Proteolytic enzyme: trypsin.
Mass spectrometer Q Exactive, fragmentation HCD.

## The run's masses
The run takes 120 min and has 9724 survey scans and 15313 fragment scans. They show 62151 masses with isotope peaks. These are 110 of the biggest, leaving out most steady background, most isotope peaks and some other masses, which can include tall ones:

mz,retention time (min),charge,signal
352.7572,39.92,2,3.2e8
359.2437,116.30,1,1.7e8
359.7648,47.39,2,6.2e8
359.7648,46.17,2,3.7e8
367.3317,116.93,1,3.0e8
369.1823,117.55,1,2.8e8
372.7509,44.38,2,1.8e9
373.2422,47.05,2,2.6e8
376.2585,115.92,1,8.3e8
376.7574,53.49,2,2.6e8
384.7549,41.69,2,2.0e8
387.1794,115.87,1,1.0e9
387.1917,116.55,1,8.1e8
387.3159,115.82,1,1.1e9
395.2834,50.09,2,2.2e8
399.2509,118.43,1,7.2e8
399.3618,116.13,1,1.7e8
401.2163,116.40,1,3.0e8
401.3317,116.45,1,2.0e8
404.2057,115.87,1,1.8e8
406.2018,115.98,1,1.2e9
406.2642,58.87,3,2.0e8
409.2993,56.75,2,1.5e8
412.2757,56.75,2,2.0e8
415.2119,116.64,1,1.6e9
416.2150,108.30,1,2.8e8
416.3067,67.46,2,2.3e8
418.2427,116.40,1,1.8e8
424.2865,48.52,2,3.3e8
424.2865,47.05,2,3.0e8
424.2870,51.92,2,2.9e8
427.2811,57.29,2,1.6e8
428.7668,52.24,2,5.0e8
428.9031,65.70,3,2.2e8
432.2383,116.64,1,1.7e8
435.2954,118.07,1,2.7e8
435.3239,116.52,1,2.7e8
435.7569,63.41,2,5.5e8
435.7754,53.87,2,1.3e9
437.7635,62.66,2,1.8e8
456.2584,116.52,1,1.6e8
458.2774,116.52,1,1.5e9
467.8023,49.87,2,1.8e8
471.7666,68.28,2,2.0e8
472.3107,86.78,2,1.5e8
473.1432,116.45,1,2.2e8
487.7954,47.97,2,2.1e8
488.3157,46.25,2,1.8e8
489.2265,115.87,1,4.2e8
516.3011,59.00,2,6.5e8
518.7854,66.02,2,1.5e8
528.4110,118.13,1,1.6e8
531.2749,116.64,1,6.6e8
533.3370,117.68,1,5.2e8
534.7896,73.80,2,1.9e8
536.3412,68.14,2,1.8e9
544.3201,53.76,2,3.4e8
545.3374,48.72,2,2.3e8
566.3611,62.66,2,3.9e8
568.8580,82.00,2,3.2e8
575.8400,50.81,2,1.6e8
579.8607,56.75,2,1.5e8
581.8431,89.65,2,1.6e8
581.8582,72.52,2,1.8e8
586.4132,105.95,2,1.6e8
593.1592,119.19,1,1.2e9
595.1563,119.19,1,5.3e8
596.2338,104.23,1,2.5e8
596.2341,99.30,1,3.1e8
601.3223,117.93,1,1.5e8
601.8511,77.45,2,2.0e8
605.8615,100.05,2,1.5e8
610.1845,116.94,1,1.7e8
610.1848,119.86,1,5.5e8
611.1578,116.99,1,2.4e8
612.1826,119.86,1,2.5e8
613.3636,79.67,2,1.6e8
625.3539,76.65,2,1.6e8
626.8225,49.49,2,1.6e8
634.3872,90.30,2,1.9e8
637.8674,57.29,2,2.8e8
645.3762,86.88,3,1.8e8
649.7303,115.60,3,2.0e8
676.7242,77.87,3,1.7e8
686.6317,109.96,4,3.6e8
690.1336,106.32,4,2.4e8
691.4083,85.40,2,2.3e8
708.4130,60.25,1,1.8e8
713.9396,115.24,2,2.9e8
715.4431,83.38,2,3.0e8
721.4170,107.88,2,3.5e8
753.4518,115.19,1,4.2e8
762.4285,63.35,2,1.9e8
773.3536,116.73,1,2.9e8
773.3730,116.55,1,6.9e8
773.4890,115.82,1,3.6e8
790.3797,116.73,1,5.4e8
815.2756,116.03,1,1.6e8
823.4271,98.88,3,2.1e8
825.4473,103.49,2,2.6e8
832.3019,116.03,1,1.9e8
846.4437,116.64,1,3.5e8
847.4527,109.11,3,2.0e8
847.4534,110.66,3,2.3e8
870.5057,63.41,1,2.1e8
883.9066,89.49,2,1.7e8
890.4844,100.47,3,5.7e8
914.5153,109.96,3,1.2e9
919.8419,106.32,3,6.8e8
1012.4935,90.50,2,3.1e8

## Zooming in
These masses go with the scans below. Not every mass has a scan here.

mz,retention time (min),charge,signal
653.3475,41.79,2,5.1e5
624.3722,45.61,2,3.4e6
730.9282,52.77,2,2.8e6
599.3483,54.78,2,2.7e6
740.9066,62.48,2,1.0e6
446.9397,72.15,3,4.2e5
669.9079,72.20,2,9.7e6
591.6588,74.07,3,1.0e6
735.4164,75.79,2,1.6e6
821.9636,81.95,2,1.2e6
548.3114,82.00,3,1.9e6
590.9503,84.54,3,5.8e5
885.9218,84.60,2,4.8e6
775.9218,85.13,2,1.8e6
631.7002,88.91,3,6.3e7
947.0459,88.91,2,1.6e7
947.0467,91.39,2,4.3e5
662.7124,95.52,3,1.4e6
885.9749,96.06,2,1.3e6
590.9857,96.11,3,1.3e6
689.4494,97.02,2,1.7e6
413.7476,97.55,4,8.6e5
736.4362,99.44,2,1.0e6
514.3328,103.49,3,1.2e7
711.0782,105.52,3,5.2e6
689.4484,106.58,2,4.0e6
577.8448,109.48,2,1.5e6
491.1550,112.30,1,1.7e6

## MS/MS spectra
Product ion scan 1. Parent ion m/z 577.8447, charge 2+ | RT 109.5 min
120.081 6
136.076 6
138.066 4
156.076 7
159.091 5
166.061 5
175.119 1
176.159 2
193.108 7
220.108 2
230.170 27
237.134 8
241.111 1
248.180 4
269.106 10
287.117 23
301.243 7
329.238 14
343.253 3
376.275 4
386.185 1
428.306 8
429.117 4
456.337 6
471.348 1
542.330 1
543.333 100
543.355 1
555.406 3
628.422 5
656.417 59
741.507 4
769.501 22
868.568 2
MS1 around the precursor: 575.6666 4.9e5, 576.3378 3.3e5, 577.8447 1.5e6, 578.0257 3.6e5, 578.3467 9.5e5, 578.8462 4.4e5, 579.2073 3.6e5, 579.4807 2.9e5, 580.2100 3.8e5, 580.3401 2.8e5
Best candidate: (tmt)-VVDLIVHM
Confidence: 0.99
Explained peaks: 543.333 b3, 656.417 b4, 230.170 whole tag, 287.117 y2, 769.501 b5, 329.238 b1, 269.106 y2-H2O, 428.306 b2, 237.134 internal-VH, 301.243 a1, 628.422 a4, 741.507 a5, 868.568 b6, 386.185 y3

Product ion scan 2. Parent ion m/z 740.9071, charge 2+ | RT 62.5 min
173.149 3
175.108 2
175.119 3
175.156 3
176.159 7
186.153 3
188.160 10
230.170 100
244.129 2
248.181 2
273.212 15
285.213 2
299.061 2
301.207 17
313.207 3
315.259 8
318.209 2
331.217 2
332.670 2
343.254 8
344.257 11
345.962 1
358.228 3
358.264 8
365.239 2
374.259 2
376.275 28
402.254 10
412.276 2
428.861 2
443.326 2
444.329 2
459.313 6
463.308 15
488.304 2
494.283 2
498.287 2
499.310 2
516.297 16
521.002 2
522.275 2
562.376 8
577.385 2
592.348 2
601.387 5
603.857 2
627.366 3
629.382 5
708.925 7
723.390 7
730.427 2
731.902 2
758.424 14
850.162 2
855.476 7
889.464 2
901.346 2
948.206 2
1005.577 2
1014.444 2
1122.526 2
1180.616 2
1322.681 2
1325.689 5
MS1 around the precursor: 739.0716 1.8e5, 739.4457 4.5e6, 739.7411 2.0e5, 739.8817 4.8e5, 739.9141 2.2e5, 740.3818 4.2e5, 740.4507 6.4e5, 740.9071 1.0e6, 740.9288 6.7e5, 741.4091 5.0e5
Best candidate: (tmt)-ATNLEMESK(tmt)
Confidence: 0.99
Explained peaks: 230.170 whole tag, 376.275 y1, 301.207 b1, 516.297 b3, 273.212 a1, 463.308 y2, 758.424 b5, 402.254 b2, 358.264 y1-H2O, 723.390 y4, 601.387 a4, 629.382 b4, 730.427 a5, 889.464 b6, 592.348 y3, 374.259 a2, 731.902 p-H2O(2+), 498.287 b3-H2O, 1180.616 y8, 488.304 a3

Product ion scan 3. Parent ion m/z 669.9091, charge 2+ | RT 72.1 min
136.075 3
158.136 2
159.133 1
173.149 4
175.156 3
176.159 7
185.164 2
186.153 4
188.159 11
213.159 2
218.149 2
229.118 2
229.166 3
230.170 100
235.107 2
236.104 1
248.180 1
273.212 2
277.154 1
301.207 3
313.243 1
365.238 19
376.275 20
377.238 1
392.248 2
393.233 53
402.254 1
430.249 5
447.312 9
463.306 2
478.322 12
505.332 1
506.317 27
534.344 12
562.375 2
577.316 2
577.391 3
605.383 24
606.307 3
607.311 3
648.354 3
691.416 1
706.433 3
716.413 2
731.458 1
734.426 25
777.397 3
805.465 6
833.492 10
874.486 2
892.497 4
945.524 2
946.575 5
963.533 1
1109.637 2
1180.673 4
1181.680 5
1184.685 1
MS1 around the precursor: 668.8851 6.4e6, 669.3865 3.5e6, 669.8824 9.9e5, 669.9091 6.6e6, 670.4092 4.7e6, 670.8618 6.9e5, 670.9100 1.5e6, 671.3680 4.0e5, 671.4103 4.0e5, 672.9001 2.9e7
Best candidate: (tmt)-YIVEAASK(tmt)
Confidence: 0.90
Explained peaks: 230.170 whole tag, 393.233 b1, 506.317 b2, 734.426 b4, 605.383 b3, 376.275 y1, 365.238 a1, 478.322 a2, 534.344 y3, 833.492 y6, 805.465 b5, 946.575 y7, 706.433 a4, 577.391 a3, 136.075 immonium Y, 213.159 internal-IV, 463.306 y2, 716.413 b4-H2O, 185.164 internal-IV-CO, 229.118 internal-VE, 945.524 b7-H2O, 963.533 b7

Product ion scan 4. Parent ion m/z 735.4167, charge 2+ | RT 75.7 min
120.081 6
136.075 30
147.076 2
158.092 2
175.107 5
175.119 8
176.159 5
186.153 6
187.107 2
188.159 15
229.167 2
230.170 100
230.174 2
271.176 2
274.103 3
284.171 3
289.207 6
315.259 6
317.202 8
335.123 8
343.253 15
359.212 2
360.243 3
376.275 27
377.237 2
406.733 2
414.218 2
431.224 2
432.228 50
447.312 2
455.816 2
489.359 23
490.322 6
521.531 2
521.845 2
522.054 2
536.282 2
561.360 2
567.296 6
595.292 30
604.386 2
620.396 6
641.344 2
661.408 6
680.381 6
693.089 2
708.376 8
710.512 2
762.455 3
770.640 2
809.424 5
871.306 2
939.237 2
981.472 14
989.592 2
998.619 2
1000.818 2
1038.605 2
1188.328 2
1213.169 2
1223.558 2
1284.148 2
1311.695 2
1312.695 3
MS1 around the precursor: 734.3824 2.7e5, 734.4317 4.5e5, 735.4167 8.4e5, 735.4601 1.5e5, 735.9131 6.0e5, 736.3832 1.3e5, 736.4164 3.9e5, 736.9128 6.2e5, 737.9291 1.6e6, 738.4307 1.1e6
Best candidate: (tmt)-SDYITGDIK(tmt)
Confidence: 0.99
Explained peaks: 230.170 whole tag, 432.228 b2, 136.075 immonium Y, 595.292 b3, 376.275 y1, 489.359 y2, 981.472 b7, 317.202 b1, 708.376 b4, 680.381 a4, 567.296 a3, 661.408 y4, 289.207 a1, 809.424 b5, 274.103 internal-TGD, 762.455 y5, 1038.605 y7, 604.386 y3, 414.218 b2-H2O

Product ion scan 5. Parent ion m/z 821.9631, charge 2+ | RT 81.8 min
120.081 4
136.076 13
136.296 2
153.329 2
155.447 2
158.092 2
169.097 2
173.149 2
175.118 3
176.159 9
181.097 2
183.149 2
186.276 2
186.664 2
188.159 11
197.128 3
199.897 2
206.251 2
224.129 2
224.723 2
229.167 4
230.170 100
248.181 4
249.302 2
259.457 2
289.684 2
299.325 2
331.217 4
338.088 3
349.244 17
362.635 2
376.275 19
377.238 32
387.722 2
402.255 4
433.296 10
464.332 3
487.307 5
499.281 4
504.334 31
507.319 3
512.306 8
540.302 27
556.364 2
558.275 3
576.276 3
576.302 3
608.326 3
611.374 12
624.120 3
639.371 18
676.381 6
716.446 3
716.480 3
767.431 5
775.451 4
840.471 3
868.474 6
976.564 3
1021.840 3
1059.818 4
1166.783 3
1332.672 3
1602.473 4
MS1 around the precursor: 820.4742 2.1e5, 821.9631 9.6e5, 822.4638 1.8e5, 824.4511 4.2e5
Best candidate: (tmt)-FYVQTVGDQK(tmt)
Confidence: 0.99
Explained peaks: 230.170 whole tag, 377.238 b1, 504.334 y2, 540.302 b2, 376.275 y1, 639.371 b3, 349.244 a1, 136.076 immonium Y, 611.374 a3, 512.306 a2, 676.381 y4, 868.474 b5, 767.431 b4, 487.307 y2-NH3, 775.451 y5, 120.081 immonium F

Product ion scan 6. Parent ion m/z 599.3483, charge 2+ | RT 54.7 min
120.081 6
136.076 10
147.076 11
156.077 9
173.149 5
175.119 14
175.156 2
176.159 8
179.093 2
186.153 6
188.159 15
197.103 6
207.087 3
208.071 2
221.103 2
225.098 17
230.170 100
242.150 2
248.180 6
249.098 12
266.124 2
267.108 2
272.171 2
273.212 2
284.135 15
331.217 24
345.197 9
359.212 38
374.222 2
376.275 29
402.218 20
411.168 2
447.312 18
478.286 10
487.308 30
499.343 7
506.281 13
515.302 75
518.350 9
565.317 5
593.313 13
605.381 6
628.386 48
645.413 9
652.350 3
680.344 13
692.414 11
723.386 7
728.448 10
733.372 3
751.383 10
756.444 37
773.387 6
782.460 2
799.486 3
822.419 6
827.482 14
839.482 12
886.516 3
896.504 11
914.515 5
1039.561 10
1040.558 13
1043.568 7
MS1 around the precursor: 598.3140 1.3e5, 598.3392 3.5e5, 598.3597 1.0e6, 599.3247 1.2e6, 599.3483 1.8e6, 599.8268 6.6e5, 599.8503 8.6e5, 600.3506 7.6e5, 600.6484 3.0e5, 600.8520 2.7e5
Best candidate: (tmt)-EFSSAAK(tmt)
Confidence: 0.99
Explained peaks: 230.170 whole tag, 359.212 b1, 376.275 y1, 331.217 a1, 447.312 y2, 593.313 b3, 506.281 b2, 680.344 b4, 839.482 y6, 692.414 y5, 751.383 b5, 478.286 a2, 518.350 y3, 723.386 a5, 605.381 y4, 822.419 b6, 120.081 immonium F, 565.317 a3, 652.350 a4, 733.372 b5-H2O

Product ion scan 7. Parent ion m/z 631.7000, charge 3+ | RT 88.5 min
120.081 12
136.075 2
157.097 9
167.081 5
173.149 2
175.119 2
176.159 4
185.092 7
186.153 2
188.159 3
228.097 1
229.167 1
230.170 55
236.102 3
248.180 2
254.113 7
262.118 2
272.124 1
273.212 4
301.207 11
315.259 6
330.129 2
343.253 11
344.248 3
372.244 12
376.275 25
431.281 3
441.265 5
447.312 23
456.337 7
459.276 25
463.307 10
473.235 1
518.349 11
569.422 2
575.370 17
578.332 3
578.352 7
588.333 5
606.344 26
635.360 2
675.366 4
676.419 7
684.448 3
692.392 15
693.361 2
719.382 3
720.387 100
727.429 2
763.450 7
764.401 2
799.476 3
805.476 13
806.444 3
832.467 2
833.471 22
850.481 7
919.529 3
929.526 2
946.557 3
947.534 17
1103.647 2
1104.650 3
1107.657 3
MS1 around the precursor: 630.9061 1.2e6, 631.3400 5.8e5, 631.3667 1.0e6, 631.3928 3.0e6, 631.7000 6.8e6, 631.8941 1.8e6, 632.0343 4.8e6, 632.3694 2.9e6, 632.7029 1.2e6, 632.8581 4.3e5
Best candidate: (tmt)-AASFNIIPSSTGAAK(tmt)
Confidence: 0.99
Explained peaks: 720.387 b5, 230.170 whole tag, 606.344 b4, 459.276 b3, 376.275 y1, 447.312 y2, 833.471 b6, 947.534 y8, 575.370 y4, 692.392 a5, 805.476 a6, 372.244 b2, 120.081 immonium F, 301.207 b1, 518.349 y3, 157.097 internal-PS-CO, 185.092 internal-PS, 850.481 y7, 676.419 y5, 763.450 y6, 254.113 internal-PSS-H2O, 578.352 y10-H2O(2+), 588.333 b4-H2O, 167.081 internal-PS-H2O, 441.265 b3-H2O, 273.212 a1, 344.248 a2, 946.557 b7, 431.281 a3, 262.118 internal-FN, 929.526 b7-NH3, 832.467 y7-H2O, 272.124 internal-PSS

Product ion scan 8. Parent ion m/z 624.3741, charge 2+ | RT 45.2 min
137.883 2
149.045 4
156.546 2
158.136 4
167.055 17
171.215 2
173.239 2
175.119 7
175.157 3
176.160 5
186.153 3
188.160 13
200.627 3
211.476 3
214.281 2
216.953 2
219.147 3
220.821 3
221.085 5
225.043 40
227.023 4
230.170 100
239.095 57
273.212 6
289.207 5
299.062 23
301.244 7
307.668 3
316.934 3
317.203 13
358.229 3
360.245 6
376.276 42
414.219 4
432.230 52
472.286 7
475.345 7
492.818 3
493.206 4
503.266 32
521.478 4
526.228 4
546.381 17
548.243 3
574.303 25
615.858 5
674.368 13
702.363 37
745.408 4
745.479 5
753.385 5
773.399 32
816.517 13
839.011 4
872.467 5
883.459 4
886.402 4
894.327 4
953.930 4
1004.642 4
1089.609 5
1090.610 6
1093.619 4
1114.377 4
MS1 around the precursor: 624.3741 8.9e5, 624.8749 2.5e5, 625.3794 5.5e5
Best candidate: (tmt)-SDAAQAVK(tmt)
Confidence: 0.99
Explained peaks: 230.170 whole tag, 432.230 b2, 376.276 y1, 702.363 b5, 503.266 b3, 773.399 b6, 574.303 b4, 546.381 y3, 816.517 y6, 317.203 b1, 674.368 a5, 475.345 y2, 615.858 p-NH3(2+), 745.479 y5, 289.207 a1, 872.467 b7, 745.408 a6, 414.219 b2-H2O

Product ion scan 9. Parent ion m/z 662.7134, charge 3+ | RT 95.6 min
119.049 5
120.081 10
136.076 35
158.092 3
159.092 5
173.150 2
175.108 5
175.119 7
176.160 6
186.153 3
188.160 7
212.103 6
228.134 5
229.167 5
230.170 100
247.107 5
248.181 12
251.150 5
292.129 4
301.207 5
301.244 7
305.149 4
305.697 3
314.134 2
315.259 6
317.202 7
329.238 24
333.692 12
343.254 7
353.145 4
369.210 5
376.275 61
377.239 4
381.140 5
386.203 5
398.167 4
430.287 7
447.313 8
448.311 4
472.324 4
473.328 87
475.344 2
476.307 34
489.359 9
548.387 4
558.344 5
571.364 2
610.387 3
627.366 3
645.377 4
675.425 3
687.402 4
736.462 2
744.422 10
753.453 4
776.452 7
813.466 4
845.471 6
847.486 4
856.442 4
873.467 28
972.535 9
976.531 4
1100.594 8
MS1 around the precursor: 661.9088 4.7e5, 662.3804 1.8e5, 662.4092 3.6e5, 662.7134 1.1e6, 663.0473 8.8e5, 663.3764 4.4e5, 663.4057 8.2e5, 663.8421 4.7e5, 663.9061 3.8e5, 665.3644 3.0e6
Best candidate: (tmt)-VFPNGEVQYLHPK(tmt)
Confidence: 0.99
Explained peaks: 230.170 whole tag, 473.328 y2, 376.275 y1, 136.076 immonium Y, 476.307 b2, 873.467 b6, 329.238 b1, 744.422 b5, 120.081 immonium F, 972.535 b7, 1100.594 b8, 301.244 a1, 212.103 internal-PN, 845.471 a6, 251.150 internal-LH, 228.134 internal-VQ, 398.167 internal-PNGE, 687.402 b4, 448.311 a2, 856.442 b6-NH3, 292.129 internal-QY, 610.387 y3, 305.697 y3(2+)

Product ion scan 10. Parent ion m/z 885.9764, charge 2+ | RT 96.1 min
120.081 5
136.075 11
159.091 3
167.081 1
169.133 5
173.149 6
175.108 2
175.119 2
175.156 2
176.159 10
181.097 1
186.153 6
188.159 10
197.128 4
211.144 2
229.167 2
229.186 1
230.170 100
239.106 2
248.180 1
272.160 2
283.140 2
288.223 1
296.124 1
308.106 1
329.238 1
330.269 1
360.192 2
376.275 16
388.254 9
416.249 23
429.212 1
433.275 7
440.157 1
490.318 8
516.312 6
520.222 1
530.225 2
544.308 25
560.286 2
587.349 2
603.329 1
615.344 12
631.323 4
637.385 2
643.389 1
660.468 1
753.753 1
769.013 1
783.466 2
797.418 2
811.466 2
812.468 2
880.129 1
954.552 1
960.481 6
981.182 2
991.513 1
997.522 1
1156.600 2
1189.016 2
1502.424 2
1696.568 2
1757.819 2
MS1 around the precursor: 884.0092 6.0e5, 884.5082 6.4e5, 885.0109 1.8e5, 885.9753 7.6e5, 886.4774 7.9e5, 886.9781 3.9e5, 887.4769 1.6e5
Best candidate: (tmt)-WQAPVYC(cam)FNK(tmt)
Confidence: 0.99
Explained peaks: 230.170 whole tag, 544.308 b2, 416.249 b1, 376.275 y1, 615.344 b3, 136.075 immonium Y, 388.254 a1, 490.318 y2, 960.481 y5, 516.312 a2, 120.081 immonium F, 159.091 immonium W, 360.192 internal-PVY, 1156.600 y7, 587.349 a3, 797.418 y4, 637.385 y3, 811.466 b5, 783.466 a5, 520.222 internal-PVYC(cam)

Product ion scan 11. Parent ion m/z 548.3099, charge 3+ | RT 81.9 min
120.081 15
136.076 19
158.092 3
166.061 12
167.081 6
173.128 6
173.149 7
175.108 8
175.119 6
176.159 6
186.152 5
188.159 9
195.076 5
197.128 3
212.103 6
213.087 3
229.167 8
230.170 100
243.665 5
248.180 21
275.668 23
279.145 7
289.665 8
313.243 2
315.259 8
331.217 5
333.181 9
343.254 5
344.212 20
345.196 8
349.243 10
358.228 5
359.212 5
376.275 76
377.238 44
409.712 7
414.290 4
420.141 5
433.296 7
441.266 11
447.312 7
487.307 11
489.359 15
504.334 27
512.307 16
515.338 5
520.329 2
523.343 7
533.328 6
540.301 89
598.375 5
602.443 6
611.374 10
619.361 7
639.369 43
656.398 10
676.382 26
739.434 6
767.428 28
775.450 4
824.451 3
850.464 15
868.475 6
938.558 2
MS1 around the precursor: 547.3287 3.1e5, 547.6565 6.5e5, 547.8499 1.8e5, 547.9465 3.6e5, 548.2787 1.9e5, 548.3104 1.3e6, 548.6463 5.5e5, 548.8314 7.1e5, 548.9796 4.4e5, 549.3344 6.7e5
Same neutral mass as scan 5, in a different charge state and at about the same time. The peaks in common include scan 5's b2, b3, b4, b5, y1, y2, y4 and y5.
Best candidate: (tmt)-FYVQTVGDQK(tmt)
Confidence: 0.99
Explained peaks: 230.170 whole tag, 540.301 b2, 376.275 y1, 377.238 b1, 639.369 b3, 767.428 b4, 504.334 y2, 676.382 y4, 136.076 immonium Y, 512.307 a2, 120.081 immonium F, 850.464 b5-H2O, 487.307 y2-NH3, 349.243 a1, 611.374 a3, 619.361 y3, 739.434 a4, 868.475 b5, 775.450 y5

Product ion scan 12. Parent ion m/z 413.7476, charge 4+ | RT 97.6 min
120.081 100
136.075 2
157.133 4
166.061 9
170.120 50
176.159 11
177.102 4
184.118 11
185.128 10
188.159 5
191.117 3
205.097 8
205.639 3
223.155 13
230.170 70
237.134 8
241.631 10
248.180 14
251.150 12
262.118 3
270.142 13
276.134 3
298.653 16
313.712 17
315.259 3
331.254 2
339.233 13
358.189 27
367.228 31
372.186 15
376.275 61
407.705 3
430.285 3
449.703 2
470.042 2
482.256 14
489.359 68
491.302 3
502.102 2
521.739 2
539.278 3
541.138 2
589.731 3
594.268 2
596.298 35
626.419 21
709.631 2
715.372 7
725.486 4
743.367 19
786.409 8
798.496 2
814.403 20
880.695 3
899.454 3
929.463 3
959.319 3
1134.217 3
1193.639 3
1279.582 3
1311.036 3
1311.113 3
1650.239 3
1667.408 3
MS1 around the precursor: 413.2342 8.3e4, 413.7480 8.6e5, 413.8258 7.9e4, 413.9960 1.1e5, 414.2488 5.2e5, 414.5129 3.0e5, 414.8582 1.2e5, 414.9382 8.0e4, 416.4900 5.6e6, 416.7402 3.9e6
Best candidate: (tmt)-HDGGFAIVHLK(tmt)
Confidence: 0.99
Explained peaks: 120.081 immonium F, 230.170 whole tag, 489.359 y2, 376.275 y1, 596.298 b4, 367.228 b1, 626.419 y3, 814.403 b6, 743.367 b5, 313.712 y3(2+), 298.653 b4(2+), 372.186 b5(2+), 482.256 b2, 223.155 internal-HL-CO, 339.233 a1, 270.142 b3(2+), 251.150 internal-HL, 184.118 b1(2+), 241.631 b2(2+), 185.128 internal-AI, 205.097 internal-GF, 786.409 a6, 237.134 internal-VH, 715.372 a5, 177.102 internal-GF-CO, 725.486 y4, 157.133 internal-AI-CO, 276.134 internal-GFA, 407.705 b6(2+), 539.278 b3, 262.118 internal-GGF

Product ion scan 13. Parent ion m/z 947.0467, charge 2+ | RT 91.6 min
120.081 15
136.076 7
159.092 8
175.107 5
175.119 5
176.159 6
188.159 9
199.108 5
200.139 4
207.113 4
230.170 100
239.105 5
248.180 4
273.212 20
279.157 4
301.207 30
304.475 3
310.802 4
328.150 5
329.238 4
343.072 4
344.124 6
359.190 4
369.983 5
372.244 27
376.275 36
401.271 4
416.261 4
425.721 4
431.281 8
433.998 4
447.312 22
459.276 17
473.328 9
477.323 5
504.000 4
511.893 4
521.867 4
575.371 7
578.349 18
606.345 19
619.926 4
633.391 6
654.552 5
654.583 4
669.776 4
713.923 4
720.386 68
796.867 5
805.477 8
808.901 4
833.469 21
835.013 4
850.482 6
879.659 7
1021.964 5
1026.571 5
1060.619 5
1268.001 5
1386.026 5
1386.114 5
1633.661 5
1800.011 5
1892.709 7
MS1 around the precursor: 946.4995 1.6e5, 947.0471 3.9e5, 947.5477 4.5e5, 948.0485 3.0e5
Same neutral mass as scan 7, in a different charge state, but 3 min later. The peaks in common include scan 7's b3, b4, b5, b6, y1, y2, y4 and y7.
Best candidate: (tmt)-AASFNIIPSSTGAAK(tmt)
Confidence: 0.99
Explained peaks: 230.170 whole tag, 720.386 b5, 376.275 y1, 301.207 b1, 372.244 b2, 447.312 y2, 833.469 b6, 273.212 a1, 606.345 b4, 578.349 y10-H2O(2+), 459.276 b3, 120.081 immonium F, 805.477 a6, 431.281 a3, 575.371 y4, 850.482 y7, 1060.619 y9

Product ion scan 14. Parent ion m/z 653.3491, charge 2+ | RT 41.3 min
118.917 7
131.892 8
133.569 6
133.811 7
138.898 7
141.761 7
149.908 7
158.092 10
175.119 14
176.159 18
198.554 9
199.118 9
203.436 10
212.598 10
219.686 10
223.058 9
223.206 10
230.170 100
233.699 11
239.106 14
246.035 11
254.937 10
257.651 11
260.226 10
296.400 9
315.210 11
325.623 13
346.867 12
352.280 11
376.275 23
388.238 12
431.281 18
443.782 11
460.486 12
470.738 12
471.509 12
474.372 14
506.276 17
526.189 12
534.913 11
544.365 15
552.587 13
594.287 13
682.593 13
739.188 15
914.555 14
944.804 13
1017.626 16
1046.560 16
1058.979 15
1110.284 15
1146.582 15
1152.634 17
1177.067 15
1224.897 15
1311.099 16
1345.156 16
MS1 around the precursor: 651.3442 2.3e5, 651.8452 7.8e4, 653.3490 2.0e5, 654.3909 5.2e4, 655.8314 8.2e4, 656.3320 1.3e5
Best candidate: unknown

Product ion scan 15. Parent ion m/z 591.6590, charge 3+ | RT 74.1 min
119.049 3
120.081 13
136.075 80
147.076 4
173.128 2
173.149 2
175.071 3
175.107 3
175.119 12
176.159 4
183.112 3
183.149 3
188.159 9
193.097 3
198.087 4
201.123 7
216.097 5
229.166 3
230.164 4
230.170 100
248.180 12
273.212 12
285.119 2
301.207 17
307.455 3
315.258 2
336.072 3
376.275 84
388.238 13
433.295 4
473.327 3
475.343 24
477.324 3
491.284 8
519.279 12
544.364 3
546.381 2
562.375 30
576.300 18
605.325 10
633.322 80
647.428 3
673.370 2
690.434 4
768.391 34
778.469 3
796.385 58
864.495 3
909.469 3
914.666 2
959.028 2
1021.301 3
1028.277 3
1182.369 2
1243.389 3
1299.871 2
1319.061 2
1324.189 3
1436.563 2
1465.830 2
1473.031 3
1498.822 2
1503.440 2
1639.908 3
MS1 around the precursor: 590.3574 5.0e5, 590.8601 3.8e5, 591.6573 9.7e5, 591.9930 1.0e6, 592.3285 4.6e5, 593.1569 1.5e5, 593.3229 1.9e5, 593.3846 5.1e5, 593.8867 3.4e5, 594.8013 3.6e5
Best candidate: (tmt)-ASMGGYISSQSVK(tmt)
Confidence: 0.99
Explained peaks: 230.170 whole tag, 376.275 y1, 136.075 immonium Y, 633.322 b5, 796.385 b6, 768.391 a6, 562.375 y3, 475.343 y2, 576.300 b4, 301.207 b1, 388.238 b2, 519.279 b3, 273.212 a1, 605.325 a5, 491.284 a3, 201.123 internal-IS, 216.097 internal-SQ, 147.076 internal-SS-CO, 690.434 y4, 198.087 internal-SQ-H2O, 909.469 b7, 175.071 internal-SS, 544.364 y3-H2O, 183.112 internal-IS-H2O, 864.495 y6, 173.128 internal-IS-CO

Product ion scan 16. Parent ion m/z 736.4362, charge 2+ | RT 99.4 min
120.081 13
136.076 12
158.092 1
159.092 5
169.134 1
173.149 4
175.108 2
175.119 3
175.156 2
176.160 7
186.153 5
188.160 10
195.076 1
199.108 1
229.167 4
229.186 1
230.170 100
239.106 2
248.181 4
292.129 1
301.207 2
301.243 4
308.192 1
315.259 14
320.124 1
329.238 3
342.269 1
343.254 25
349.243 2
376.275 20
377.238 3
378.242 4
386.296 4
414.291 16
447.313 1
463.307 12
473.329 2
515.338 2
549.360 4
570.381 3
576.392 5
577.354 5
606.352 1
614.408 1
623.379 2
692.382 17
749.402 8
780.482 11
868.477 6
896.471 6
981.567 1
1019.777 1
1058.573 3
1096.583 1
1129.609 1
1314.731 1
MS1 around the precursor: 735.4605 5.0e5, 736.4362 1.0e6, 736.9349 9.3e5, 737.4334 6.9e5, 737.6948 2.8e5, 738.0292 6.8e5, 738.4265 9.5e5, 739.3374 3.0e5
Best candidate: (tmt)-LAYDGFLSK(tmt)
Confidence: 0.90
Explained peaks: 230.170 whole tag, 343.254 b1, 376.275 y1, 692.382 b4, 414.291 b2, 315.259 a1, 120.081 immonium F, 463.307 y2, 136.076 immonium Y, 780.482 y5, 749.402 b5, 896.471 b6, 868.477 a6, 577.354 b3, 576.392 y3, 386.296 a2, 549.360 a3, 1058.573 y7, 1129.609 y8, 320.124 internal-DGF, 1096.583 b8

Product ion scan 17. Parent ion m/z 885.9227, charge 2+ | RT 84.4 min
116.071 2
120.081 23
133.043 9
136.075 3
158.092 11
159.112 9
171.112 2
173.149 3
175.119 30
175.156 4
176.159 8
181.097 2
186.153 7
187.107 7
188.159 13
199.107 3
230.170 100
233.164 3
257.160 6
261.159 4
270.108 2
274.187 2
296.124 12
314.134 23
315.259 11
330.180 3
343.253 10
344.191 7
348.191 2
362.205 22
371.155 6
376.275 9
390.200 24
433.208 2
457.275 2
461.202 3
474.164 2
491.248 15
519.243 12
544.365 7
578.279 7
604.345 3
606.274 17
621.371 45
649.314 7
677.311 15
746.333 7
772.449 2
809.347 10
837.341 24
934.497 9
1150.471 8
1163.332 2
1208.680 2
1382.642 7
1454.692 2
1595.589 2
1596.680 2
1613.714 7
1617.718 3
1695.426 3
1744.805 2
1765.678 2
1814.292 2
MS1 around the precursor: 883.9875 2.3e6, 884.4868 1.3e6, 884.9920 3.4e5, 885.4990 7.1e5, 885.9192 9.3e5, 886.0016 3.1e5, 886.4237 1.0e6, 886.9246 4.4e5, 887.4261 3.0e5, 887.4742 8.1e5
Best candidate: (tmt)-C(cam)ESAC(cam)PTDFLSVR
Confidence: 0.99
Explained peaks: 230.170 whole tag, 621.371 y5, 175.119 y1, 837.341 b5, 390.200 b1, 120.081 immonium F, 314.134 internal-PTD, 362.205 a1, 606.274 b3, 677.311 b4, 491.248 a2, 296.124 internal-PTD-H2O, 519.243 b2, 158.092 y1-NH3, 809.347 a5, 159.112 internal-SV-CO, 934.497 y8, 133.043 immonium C(cam), 1150.471 b8, 578.279 a3, 187.107 internal-SV, 344.191 y3-NH3, 649.314 a4, 257.160 y2-NH3, 261.159 internal-FL, 330.180 internal-FLS-H2O, 233.164 internal-FL-CO, 461.202 internal-PTDF, 199.107 internal-PT, 604.345 y5-NH3, 274.187 y2, 171.112 internal-PT-CO, 181.097 internal-PT-H2O, 457.275 y4-NH3, 348.191 internal-FLS, 474.164 internal-C(cam)PTD

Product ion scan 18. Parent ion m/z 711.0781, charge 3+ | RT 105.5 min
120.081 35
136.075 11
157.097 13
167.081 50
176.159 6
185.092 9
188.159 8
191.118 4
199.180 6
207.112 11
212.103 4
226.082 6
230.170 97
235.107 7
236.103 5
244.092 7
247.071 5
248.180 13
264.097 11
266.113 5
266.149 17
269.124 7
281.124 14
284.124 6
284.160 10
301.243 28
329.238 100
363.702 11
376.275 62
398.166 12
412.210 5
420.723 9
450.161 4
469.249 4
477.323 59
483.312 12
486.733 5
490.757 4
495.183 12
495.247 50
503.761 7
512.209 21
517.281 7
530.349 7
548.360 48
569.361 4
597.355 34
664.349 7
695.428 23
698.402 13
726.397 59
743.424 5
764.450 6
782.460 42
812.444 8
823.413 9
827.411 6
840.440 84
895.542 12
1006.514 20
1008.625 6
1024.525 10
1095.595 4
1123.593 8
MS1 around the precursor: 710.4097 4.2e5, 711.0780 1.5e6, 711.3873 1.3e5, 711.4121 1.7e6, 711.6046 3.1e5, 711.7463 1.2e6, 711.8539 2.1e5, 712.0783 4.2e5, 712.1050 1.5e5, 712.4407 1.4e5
Best candidate: (tmt)-VPGNENPSILISFASK(tmt)
Confidence: 0.90
Explained peaks: 329.238 b1, 230.170 whole tag, 840.440 b6, 376.275 y1, 726.397 b5, 120.081 immonium F, 597.355 b4, 301.243 a1, 512.209 internal-PGNEN, 1006.514 b8-H2O, 698.402 a5, 398.166 internal-PGNE, 483.312 b3, 1024.525 b8, 823.413 b6-NH3, 812.444 a6, 269.124 internal-PGN, 569.361 a4

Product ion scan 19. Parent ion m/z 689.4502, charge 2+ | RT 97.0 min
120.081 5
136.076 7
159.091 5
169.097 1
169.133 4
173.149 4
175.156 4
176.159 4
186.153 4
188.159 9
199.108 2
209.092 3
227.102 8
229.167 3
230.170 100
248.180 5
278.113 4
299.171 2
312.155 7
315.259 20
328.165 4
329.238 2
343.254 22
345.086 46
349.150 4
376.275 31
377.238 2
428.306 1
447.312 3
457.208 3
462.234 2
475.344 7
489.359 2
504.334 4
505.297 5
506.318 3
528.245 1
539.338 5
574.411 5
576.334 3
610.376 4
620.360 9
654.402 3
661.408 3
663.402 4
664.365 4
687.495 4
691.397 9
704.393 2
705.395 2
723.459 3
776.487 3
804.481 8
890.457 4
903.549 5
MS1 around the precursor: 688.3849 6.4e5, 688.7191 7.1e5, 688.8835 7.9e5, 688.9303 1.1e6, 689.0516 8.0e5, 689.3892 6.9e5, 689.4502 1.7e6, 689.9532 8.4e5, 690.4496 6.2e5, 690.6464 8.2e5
Best candidate: (tmt)-IYNALVVK(tmt)
Confidence: 0.99
Explained peaks: 230.170 whole tag, 376.275 y1, 343.254 b1, 315.259 a1, 691.397 b4, 620.360 b3, 804.481 b5, 475.344 y2, 136.076 immonium Y, 574.411 y3, 903.549 b6, 687.495 y4, 349.150 internal-YNA, 663.402 a4, 506.318 b2, 776.487 a5, 299.171 internal-NAL, 462.234 internal-YNAL

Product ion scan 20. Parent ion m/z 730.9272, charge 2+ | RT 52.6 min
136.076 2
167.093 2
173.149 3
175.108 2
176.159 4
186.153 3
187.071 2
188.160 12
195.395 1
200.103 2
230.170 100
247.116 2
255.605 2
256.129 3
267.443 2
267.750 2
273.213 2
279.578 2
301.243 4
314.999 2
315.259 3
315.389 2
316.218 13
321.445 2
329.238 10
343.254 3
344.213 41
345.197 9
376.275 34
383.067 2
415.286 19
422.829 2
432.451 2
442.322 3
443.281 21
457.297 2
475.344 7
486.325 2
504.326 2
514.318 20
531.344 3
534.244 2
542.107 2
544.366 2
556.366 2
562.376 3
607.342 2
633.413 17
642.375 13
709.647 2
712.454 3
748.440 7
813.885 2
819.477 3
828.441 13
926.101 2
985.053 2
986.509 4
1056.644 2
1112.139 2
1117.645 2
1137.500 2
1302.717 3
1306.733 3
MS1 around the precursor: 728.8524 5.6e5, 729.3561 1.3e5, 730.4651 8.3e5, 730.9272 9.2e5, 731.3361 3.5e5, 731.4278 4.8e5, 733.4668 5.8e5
Best candidate: (tmt)-NVAQADASVK(tmt)
Confidence: 0.99
Explained peaks: 230.170 whole tag, 344.213 b1, 376.275 y1, 443.281 b2, 514.318 b3, 415.286 a2, 633.413 y4, 642.375 b4, 316.218 a1, 828.441 b6, 475.344 y2, 748.440 y5, 986.509 b8, 562.376 y3, 819.477 y6, 1117.645 y9, 544.366 y3-H2O, 200.103 internal-AQ, 187.071 internal-AD, 486.325 a3

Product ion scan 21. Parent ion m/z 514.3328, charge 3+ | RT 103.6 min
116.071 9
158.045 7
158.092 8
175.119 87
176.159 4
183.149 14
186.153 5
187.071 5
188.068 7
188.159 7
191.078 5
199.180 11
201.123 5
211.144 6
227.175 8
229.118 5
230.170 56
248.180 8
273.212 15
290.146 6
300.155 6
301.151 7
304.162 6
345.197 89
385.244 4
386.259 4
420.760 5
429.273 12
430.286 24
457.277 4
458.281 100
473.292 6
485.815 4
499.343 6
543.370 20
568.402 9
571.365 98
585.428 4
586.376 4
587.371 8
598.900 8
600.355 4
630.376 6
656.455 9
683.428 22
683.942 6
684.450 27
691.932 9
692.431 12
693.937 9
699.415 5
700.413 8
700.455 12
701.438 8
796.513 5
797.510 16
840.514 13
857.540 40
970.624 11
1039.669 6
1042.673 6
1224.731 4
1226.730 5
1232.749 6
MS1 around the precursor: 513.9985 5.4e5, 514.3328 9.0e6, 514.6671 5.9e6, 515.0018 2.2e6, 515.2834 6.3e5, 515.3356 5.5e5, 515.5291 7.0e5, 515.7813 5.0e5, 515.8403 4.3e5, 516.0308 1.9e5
Best candidate: (tmt)-DLILDRIPK(tmt)
Confidence: 0.90
Explained peaks: 458.281 b2, 571.365 b3, 345.197 b1, 230.170 whole tag, 857.540 y5, 684.450 b4, 430.286 a2, 543.370 a3, 183.149 internal-IP-CO, 840.514 y5-NH3, 429.273 y5(2+), 199.180 internal-LI-CO, 970.624 y6, 568.402 y3-H2O, 656.455 a4, 227.175 internal-LI, 598.900 y8(2+), 211.144 internal-IP, 420.760 y5-NH3(2+), 201.123 internal-LD-CO, 229.118 internal-LD, 485.815 y6(2+)

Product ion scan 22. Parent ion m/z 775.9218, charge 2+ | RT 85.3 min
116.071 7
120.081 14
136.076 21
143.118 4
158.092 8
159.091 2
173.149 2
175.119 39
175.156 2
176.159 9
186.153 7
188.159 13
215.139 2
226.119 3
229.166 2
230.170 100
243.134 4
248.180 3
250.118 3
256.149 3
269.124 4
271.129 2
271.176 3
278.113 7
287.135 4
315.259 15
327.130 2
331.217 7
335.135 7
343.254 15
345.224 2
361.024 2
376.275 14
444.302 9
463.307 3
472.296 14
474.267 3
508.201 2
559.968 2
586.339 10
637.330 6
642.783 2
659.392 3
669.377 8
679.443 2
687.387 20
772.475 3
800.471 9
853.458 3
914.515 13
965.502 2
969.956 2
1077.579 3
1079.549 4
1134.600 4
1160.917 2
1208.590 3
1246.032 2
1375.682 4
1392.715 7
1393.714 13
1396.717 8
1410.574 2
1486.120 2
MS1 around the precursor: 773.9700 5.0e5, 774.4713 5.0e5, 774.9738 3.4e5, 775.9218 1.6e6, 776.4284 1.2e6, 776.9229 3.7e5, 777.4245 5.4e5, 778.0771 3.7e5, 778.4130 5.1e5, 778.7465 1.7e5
Best candidate: (tmt)-LENTLNYGLER
Confidence: 0.99
Explained peaks: 230.170 whole tag, 175.119 y1, 136.076 immonium Y, 687.387 b4, 315.259 a1, 343.254 b1, 472.296 b2, 914.515 b6, 586.339 b3, 800.471 b5, 444.302 a2, 158.092 y1-NH3, 669.377 b4-H2O, 278.113 internal-NY, 335.135 internal-NYG, 637.330 y5, 287.135 y2-NH3, 1134.600 b8, 1079.549 y9, 243.134 internal-LE, 772.475 a5, 1077.579 b7, 659.392 a4, 474.267 y4, 1208.590 y10, 250.118 internal-NY-CO, 965.502 y8, 215.139 internal-TL

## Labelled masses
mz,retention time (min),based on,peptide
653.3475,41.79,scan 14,unknown
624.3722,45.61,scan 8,(tmt)-SDAAQAVK(tmt)
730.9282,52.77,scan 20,(tmt)-NVAQADASVK(tmt)
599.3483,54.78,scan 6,(tmt)-EFSSAAK(tmt)
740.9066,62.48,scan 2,(tmt)-ATNLEMESK(tmt)
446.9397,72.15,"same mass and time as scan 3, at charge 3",(tmt)-YIVEAASK(tmt)
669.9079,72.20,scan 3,(tmt)-YIVEAASK(tmt)
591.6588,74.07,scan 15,(tmt)-ASMGGYISSQSVK(tmt)
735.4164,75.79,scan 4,(tmt)-SDYITGDIK(tmt)
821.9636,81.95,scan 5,(tmt)-FYVQTVGDQK(tmt)
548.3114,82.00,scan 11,(tmt)-FYVQTVGDQK(tmt)
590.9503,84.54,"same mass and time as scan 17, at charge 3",(tmt)-C(cam)ESAC(cam)PTDFLSVR
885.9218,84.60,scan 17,(tmt)-C(cam)ESAC(cam)PTDFLSVR
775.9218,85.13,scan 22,(tmt)-LENTLNYGLER
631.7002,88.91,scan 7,(tmt)-AASFNIIPSSTGAAK(tmt)
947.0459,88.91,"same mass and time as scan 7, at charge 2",(tmt)-AASFNIIPSSTGAAK(tmt)
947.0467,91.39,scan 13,(tmt)-AASFNIIPSSTGAAK(tmt)
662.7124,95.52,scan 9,(tmt)-VFPNGEVQYLHPK(tmt)
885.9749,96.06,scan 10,(tmt)-WQAPVYC(cam)FNK(tmt)
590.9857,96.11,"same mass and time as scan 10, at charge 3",(tmt)-WQAPVYC(cam)FNK(tmt)
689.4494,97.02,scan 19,(tmt)-IYNALVVK(tmt)
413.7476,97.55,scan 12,(tmt)-HDGGFAIVHLK(tmt)
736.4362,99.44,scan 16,(tmt)-LAYDGFLSK(tmt)
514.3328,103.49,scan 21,(tmt)-DLILDRIPK(tmt)
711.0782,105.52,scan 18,(tmt)-VPGNENPSILISFASK(tmt)
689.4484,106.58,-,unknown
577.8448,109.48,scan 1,(tmt)-VVDLIVHM
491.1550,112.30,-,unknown